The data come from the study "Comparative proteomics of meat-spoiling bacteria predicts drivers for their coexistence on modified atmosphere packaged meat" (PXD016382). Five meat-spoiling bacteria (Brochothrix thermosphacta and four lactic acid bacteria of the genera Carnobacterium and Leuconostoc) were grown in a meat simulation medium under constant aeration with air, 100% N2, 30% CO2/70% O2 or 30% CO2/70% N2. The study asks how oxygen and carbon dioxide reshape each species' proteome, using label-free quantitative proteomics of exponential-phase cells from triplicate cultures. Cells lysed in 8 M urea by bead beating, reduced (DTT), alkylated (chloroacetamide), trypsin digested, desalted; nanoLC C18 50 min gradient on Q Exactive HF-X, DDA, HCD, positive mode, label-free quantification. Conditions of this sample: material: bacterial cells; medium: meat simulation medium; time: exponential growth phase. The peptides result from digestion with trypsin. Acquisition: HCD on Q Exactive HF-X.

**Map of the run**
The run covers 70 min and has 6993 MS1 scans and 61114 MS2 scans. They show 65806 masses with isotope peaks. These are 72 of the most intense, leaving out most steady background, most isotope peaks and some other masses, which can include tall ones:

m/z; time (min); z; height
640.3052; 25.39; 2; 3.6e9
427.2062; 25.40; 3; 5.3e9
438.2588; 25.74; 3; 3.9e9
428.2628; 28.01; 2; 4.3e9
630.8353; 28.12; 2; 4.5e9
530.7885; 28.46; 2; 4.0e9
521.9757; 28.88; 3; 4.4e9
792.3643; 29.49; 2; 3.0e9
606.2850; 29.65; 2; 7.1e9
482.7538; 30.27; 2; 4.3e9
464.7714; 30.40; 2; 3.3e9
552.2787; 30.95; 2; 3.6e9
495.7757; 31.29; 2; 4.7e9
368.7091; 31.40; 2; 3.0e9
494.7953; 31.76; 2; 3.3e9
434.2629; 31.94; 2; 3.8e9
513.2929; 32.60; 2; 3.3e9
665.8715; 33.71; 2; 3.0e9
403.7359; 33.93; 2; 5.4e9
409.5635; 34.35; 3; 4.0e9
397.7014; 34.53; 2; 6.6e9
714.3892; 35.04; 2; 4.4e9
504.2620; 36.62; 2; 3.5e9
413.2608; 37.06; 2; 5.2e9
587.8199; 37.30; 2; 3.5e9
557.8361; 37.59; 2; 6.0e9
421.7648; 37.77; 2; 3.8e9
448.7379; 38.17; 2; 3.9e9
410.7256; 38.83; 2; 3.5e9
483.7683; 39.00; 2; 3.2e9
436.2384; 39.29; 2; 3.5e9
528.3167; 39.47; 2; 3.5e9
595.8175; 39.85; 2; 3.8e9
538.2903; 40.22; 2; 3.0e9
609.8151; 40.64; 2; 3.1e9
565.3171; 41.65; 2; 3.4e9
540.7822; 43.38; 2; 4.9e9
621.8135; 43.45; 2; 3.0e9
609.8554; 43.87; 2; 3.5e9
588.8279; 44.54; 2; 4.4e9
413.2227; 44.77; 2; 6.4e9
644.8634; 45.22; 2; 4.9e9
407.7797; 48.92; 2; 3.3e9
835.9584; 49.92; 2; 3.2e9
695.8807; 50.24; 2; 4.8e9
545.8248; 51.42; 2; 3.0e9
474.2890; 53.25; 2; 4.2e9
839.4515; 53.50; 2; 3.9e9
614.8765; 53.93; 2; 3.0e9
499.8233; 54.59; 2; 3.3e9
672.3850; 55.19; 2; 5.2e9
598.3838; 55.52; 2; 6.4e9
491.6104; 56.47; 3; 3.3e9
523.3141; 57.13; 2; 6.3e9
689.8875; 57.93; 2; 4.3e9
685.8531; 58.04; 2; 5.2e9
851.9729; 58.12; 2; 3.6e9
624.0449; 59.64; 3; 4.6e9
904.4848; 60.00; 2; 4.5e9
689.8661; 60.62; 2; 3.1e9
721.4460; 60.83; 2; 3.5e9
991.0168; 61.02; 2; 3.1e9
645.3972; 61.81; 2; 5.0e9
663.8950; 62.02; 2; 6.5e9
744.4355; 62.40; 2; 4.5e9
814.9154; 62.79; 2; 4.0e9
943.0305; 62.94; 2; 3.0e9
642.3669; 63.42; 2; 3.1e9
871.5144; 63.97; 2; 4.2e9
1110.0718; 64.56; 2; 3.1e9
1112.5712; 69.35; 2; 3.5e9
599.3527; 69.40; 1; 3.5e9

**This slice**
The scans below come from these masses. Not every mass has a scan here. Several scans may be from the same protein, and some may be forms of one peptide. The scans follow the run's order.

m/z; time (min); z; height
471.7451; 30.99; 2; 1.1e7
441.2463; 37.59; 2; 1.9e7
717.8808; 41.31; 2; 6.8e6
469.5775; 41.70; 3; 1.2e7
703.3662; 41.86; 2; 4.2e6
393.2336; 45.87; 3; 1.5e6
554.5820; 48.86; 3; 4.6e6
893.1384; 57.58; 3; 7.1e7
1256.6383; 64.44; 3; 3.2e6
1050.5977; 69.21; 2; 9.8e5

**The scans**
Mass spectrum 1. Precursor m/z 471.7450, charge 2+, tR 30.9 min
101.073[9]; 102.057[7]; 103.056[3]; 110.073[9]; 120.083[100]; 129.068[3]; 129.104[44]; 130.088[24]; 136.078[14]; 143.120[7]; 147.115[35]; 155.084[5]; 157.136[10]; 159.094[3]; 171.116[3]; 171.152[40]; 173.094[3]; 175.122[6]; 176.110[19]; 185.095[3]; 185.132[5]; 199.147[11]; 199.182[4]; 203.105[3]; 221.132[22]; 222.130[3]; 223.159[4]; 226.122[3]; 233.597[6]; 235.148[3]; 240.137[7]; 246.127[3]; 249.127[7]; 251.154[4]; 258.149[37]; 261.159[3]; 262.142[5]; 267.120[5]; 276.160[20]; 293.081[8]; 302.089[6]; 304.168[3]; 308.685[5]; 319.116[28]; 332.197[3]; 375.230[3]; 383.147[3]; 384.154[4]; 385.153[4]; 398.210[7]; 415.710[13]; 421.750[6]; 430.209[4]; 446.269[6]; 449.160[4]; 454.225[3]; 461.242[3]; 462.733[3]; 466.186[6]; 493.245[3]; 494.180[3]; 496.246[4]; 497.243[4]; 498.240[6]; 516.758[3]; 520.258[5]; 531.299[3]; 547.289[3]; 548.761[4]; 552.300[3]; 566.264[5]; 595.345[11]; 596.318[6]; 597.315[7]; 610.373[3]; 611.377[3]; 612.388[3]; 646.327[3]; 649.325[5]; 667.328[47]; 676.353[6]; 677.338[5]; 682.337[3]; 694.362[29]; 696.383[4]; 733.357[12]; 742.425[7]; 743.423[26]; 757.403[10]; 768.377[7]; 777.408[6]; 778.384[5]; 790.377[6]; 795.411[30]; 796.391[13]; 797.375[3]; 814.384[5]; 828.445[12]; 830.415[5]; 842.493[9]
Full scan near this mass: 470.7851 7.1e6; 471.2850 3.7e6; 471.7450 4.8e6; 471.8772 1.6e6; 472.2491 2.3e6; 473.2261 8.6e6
Top hit: FTFRDEK 0.99
From: DUF2187 domain-containing protein (MX635_10665, A0AAW8RB07)
Interpreted peaks: {"imm E": 102.057, "imm F": 120.083, "y1-H2O": 129.104, "y1-NH3": 130.088, "y1": 147.115, "a2": 221.132, "b2": 249.127, "y2-H2O": 258.149, "y2": 276.160, "y6++": 398.210, "parent-H2O++": 462.733, "internal TFRD": 520.258, "y4": 547.289, "b4": 552.300, "b5-H2O": 649.325, "b5": 667.328, "y5-H2O": 676.353, "y5-NH3": 677.338, "y5": 694.362, "y6-H2O": 777.408, "y6-NH3": 778.384, "y6": 795.411}
Another precursor seems to contribute: LPSDINER [z=2] - y1 175.122, y2 304.168, y4 531.299, y5 646.327, y6 733.357, y7 830.415

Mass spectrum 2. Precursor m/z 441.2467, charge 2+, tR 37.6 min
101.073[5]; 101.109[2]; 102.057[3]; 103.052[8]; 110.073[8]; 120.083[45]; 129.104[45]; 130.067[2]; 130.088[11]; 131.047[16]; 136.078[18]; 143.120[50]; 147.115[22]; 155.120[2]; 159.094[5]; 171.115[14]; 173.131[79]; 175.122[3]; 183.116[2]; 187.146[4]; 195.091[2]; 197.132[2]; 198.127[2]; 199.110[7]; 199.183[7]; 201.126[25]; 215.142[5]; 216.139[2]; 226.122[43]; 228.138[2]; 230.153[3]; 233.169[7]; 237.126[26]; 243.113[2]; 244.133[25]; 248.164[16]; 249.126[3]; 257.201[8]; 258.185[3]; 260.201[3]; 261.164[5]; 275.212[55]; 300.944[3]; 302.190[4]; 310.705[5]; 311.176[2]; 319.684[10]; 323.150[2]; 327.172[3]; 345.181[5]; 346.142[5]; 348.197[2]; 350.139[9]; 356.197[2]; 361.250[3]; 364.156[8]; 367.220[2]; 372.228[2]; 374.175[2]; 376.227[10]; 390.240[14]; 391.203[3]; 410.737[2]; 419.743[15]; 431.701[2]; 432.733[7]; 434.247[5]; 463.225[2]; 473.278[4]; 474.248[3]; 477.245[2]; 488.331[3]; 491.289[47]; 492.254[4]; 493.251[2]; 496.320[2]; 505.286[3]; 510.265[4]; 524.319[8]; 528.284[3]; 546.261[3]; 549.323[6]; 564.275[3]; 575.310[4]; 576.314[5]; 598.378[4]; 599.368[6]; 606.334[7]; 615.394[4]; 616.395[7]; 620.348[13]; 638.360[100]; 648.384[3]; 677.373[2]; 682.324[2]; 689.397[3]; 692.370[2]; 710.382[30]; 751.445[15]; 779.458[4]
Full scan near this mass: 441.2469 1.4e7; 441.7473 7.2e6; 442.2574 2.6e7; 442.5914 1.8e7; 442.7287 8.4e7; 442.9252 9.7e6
Top hit: no reliable match

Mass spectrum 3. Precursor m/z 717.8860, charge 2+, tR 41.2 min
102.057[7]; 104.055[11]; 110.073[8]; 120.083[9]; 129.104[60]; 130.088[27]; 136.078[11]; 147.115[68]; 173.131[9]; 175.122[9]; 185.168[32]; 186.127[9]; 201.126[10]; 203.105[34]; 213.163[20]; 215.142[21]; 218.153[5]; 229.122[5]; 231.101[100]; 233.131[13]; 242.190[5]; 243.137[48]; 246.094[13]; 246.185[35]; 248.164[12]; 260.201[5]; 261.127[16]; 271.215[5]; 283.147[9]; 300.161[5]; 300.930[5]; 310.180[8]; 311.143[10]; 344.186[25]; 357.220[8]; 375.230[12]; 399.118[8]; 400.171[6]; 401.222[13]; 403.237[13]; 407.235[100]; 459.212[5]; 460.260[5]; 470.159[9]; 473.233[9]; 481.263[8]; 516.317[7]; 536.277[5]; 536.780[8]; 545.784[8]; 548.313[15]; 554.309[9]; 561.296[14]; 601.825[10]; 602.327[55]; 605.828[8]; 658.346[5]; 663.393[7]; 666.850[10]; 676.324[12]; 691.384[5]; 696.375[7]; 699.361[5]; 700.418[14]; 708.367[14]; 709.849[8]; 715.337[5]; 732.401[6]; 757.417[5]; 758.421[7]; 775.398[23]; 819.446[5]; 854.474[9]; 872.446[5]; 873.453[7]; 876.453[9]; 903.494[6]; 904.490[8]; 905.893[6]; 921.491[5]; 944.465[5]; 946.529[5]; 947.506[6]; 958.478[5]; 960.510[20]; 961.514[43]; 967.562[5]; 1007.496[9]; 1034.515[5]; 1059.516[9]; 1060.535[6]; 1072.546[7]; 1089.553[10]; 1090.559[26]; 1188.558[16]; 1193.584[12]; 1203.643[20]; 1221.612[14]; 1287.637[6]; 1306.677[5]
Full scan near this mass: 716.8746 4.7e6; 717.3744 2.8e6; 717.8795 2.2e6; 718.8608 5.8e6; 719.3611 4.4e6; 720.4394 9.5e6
Top hit: KLWMTSEVPSTR 0.90
From: Homoserine kinase (thrB, A0AAW8RB43)
Interpreted peaks: {"imm E": 102.057, "imm M": 104.055, "y1": 175.122, "b2": 242.190, "y4": 460.260, "b9++": 536.780, "y7": 775.398, "y8": 876.453, "b8-NH3": 958.478, "y9": 1007.496, "b9": 1072.546, "y10": 1193.584, "y11": 1306.677}

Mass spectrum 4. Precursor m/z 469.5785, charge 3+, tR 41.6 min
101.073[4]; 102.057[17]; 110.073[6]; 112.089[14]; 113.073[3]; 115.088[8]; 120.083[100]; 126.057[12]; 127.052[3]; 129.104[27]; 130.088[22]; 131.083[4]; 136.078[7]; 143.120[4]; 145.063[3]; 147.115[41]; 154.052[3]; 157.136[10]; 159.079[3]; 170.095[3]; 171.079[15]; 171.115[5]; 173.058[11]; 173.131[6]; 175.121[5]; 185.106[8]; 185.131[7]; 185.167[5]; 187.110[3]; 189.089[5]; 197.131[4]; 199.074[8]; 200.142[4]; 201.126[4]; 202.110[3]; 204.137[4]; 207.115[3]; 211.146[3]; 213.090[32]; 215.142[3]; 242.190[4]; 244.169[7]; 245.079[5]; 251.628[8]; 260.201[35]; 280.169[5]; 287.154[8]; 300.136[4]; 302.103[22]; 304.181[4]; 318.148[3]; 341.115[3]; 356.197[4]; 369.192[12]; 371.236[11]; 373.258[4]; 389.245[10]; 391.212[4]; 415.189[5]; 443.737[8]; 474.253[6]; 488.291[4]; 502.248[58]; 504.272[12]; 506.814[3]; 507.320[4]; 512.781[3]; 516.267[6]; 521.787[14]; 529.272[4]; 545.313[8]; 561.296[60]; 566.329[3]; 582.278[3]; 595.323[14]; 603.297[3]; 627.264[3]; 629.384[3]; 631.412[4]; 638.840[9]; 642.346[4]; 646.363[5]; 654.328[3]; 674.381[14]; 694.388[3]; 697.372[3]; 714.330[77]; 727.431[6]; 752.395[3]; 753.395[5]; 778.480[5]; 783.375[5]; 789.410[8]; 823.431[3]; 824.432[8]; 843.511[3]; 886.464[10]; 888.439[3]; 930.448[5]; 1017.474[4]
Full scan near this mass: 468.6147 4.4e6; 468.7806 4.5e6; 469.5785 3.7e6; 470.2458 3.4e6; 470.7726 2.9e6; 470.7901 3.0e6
Top hit: ESFRPDLGDEIK as its M+1 isotope 0.99
From: DUF2187 domain-containing protein (MX635_10665, A0AAW8RB07)
Interpreted peaks: {"a1": 102.057, "imm R-NH3": 112.089, "imm F": 120.083, "y1-H2O": 129.104, "y1-NH3": 130.088, "internal LG-CO": 143.120, "internal GD-CO": 145.063, "y1": 147.115, "internal LG": 171.115, "internal GD": 173.058, "a2": 189.089, "b2-H2O": 199.074, "internal PD": 213.090, "y2-H2O": 242.190, "internal DE": 245.079, "b4-H2O++": 251.628, "y2": 260.201, "internal GDE": 302.103, "internal FR": 304.181, "internal RPD": 369.192, "y3-H2O": 371.236, "y3": 389.245, "internal SFR": 391.212, "internal LGDE": 415.189, "y8++": 443.737, "b4-H2O": 502.248, "y4": 504.272, "y9-H2O++": 512.781, "internal FRPD": 516.267, "y9++": 521.787, "y5": 561.296, "y10++": 595.323, "y11++": 638.840, "y6": 674.381, "b6-H2O": 714.330, "y7": 789.410, "y8": 886.464, "b9": 1017.474}

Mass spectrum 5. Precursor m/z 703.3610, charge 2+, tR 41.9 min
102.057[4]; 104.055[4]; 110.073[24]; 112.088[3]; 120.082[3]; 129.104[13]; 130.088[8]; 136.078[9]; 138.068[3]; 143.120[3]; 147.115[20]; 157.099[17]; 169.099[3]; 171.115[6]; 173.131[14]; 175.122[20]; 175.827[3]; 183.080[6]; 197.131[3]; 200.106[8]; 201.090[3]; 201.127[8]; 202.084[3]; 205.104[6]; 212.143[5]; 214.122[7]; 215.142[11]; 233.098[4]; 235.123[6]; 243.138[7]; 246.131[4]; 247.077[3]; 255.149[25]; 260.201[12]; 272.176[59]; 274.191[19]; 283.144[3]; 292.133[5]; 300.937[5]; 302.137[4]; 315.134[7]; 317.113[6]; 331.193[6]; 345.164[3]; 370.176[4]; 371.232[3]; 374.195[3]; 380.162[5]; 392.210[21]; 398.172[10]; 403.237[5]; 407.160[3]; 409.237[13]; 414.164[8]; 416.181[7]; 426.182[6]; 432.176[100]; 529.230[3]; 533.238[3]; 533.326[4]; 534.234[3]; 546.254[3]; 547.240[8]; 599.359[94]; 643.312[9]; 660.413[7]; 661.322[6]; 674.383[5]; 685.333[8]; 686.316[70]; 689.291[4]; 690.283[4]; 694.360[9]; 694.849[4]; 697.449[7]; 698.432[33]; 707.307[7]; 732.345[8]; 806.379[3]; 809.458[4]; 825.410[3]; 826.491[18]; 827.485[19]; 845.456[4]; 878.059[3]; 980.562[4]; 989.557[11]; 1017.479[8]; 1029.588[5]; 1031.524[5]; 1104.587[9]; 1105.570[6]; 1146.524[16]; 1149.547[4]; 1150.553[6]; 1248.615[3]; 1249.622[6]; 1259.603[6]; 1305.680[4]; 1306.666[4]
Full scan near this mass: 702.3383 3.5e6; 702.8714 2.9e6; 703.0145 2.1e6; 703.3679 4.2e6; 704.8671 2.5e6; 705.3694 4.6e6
Top hit: ESFRPDLGDEIK 0.90
From: DUF2187 domain-containing protein (MX635_10665, A0AAW8RB07)
Interpreted peaks: {"a1": 102.057, "imm R-NH3": 112.088, "imm F": 120.082, "y1-H2O": 129.104, "y1-NH3": 130.088, "y1": 147.115, "y2": 260.201, "y3-H2O": 371.232, "y6": 674.383, "parent-H2O++": 694.360, "parent-NH3++": 694.849, "b6": 732.345, "b9": 1017.479, "b10": 1146.524, "b11": 1259.603}

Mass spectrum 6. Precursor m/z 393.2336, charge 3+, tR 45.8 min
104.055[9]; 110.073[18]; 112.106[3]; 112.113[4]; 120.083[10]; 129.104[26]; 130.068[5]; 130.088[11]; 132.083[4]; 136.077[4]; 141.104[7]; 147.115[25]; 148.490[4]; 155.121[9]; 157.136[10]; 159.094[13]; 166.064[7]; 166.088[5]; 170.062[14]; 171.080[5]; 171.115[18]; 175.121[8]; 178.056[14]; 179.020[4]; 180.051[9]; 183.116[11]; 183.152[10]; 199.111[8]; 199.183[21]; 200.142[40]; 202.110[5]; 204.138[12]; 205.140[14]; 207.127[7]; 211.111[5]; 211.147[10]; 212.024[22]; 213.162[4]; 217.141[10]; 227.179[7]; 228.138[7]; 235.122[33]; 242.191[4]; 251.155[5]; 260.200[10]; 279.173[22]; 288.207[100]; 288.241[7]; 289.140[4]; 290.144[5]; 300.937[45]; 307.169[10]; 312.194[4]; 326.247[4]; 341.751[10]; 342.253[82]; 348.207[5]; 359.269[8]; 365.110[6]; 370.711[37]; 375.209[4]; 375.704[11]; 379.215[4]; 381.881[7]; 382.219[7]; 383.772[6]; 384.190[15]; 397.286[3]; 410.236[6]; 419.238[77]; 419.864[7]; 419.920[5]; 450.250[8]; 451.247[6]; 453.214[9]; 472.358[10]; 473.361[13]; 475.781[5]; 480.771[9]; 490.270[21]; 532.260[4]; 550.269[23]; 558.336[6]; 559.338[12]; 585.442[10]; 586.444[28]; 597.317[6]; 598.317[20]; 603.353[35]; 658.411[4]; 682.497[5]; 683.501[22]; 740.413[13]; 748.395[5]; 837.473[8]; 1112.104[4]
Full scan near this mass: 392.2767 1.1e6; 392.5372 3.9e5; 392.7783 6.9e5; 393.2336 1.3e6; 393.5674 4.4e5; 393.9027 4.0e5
Top hit: NLIPHLSDIR 0.99
From: Homoserine kinase (thrB, A0AAW8RB43)
Interpreted peaks: {"imm H": 110.073, "y1": 175.121, "a2": 200.142, "b2-NH3": 211.111, "b2": 228.138, "y2": 288.207, "internal IPH": 348.207, "y6++": 370.711, "y7-H2O++": 410.236, "y7++": 419.238, "internal HLSD": 453.214, "y8++": 475.781, "y4": 490.270, "internal PHLSD": 550.269, "y5": 603.353, "y6": 740.413, "y7": 837.473}
Another precursor seems to contribute: TPLIVLK [z=2] - y1 147.115, b2 199.111, y2 260.200, b3 312.194, y3 359.269, y4 472.358, y5 585.442, y6 682.497

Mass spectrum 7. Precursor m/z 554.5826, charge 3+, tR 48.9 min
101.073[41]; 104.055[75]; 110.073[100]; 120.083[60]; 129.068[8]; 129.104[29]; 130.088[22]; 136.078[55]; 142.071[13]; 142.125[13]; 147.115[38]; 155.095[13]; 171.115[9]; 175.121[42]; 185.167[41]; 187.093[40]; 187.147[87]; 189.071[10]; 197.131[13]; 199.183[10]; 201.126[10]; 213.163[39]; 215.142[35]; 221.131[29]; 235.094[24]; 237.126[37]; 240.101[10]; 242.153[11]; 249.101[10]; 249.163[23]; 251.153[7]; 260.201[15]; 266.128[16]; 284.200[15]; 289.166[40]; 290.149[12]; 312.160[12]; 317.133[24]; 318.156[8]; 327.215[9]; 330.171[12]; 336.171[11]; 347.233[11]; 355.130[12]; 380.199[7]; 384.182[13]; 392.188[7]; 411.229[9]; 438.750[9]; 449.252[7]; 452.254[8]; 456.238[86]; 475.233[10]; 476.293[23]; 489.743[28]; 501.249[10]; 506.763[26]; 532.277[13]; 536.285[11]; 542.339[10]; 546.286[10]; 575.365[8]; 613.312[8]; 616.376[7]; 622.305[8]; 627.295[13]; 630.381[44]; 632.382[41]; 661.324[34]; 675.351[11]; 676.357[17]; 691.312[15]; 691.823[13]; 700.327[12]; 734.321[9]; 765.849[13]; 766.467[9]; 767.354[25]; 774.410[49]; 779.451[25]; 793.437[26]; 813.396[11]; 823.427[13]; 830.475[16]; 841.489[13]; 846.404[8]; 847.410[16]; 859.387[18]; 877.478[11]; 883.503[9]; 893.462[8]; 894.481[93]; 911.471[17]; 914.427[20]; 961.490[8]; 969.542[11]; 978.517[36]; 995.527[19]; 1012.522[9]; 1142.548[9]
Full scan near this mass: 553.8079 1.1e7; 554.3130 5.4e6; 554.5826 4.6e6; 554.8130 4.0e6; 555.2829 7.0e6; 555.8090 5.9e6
Top hit: MMEQDLFHEYYR 0.99
From: Homoserine kinase (thrB, A0AAW8RB43)
Interpreted peaks: {"imm Q": 101.073, "imm M": 104.055, "imm H": 110.073, "imm F": 120.083, "imm Y": 136.078, "y1": 175.121, "a2": 235.094, "y5++": 384.182, "y3": 501.249, "y9-NH3++": 627.295, "y10++": 700.327, "y11++": 765.849, "y5": 767.354, "y6": 914.427, "y8": 1142.548}
Another precursor seems to contribute: MGQYPWSLK [z=2] - y1 147.115, b2 189.071, y2 260.201, b3 317.133, y3 347.233, y6 793.437, y8 978.517

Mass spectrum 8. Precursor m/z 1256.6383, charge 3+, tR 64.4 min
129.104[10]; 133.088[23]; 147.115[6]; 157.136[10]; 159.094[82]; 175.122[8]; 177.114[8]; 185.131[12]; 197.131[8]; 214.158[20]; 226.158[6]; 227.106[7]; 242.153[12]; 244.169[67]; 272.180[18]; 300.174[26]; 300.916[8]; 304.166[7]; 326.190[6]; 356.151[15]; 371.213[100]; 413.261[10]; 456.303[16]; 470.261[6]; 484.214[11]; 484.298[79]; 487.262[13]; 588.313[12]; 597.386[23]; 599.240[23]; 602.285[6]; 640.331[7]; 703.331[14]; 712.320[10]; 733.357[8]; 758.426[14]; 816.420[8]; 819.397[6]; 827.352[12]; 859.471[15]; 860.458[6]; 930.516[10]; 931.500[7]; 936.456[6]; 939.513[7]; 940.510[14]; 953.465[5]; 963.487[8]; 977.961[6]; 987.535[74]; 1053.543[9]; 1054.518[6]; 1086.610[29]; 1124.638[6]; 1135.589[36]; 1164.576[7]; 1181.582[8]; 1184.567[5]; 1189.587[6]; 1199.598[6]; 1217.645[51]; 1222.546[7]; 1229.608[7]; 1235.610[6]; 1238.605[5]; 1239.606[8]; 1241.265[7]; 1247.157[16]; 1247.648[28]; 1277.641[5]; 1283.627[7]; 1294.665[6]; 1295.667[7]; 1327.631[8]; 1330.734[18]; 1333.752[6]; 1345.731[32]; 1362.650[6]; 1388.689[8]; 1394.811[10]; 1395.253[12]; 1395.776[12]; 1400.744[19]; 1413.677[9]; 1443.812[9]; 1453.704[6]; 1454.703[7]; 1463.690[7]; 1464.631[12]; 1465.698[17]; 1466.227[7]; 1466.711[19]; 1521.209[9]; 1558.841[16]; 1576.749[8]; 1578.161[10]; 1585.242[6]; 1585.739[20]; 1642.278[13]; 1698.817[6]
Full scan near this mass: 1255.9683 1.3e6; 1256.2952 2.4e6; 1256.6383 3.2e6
Top hit: unknown

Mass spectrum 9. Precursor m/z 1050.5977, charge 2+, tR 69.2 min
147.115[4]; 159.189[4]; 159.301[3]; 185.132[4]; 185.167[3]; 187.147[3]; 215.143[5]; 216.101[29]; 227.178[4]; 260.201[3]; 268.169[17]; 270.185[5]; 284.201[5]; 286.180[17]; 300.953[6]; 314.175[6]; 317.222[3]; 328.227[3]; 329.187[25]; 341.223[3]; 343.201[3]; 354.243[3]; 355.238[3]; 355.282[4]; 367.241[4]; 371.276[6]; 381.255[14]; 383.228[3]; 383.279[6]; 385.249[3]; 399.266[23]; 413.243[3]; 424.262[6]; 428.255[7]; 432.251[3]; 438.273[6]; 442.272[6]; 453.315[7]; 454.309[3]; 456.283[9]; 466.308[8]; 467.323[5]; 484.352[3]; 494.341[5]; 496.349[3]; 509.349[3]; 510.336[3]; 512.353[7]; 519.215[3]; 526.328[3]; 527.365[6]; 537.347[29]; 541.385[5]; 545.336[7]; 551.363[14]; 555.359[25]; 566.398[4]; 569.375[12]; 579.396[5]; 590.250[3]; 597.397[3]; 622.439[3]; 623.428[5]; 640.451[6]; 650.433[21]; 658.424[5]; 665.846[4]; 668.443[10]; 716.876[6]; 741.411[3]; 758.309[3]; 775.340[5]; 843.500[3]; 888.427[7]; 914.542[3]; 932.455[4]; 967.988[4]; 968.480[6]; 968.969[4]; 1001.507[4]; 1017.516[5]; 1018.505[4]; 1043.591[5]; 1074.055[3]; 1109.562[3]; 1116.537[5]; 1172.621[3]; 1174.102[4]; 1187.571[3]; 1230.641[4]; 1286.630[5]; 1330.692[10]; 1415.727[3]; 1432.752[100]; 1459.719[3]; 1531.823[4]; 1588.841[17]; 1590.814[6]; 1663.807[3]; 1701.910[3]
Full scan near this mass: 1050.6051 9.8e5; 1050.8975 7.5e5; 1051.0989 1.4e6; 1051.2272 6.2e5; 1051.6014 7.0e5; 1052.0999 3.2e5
Top hit: IATLLGVPYEEANAIIDAVK 0.99
From: DUF2187 domain-containing protein (MX635_10665, A0AAW8RB07)
Interpreted peaks: {"y1": 147.115, "b2": 185.132, "internal TL-CO": 187.147, "internal TL": 215.143, "internal LL": 227.178, "b3-H2O": 268.169, "internal LGV": 270.185, "internal LLG": 284.201, "b3": 286.180, "y3": 317.222, "internal TLL": 328.227, "internal LGVP": 367.241, "b4-H2O": 381.255, "internal TLLG": 385.249, "b4": 399.266, "internal AIID": 413.243, "y4": 432.251, "a5": 484.352, "b5-H2O": 494.341, "b5": 512.353, "internal PYEE": 519.215, "y5": 545.336, "b6-H2O": 551.363, "b6": 569.375, "internal PYEEA": 590.250, "a7": 640.451, "b7-H2O": 650.433, "y6": 658.424, "b7": 668.443, "y13++": 716.876, "y8": 843.500, "y9": 914.542, "y10": 1043.591, "y11": 1172.621, "y13-NH3": 1415.727, "y13": 1432.752, "y14": 1531.823, "y15": 1588.841, "y16": 1701.910}

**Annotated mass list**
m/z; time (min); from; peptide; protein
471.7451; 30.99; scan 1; FTFRDEK; DUF2187 domain-containing protein (A0AAW8RB07)
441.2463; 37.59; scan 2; unknown; -
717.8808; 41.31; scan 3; KLWMTSEVPSTR; thrB
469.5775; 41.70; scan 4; ESFRPDLGDEIK as its M+1 isotope; DUF2187 domain-containing protein (A0AAW8RB07)
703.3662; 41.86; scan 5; ESFRPDLGDEIK; DUF2187 domain-containing protein (A0AAW8RB07)
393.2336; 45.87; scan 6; NLIPHLSDIR; thrB
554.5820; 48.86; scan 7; MMEQDLFHEYYR; thrB
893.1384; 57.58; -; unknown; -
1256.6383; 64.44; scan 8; unknown; -
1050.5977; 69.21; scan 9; IATLLGVPYEEANAIIDAVK; DUF2187 domain-containing protein (A0AAW8RB07)

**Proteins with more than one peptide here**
- Scans 1, 4, 5 and 9: 3 peptides of DUF2187 domain-containing protein (MX635_10665, A0AAW8RB07). These scans cover residues 26-64 of its 115 residues.
- Scans 3, 6 and 7: 3 peptides of Homoserine kinase (thrB, A0AAW8RB43). These scans cover residues 71-82, 207-218 and 220-229 of its 288 residues.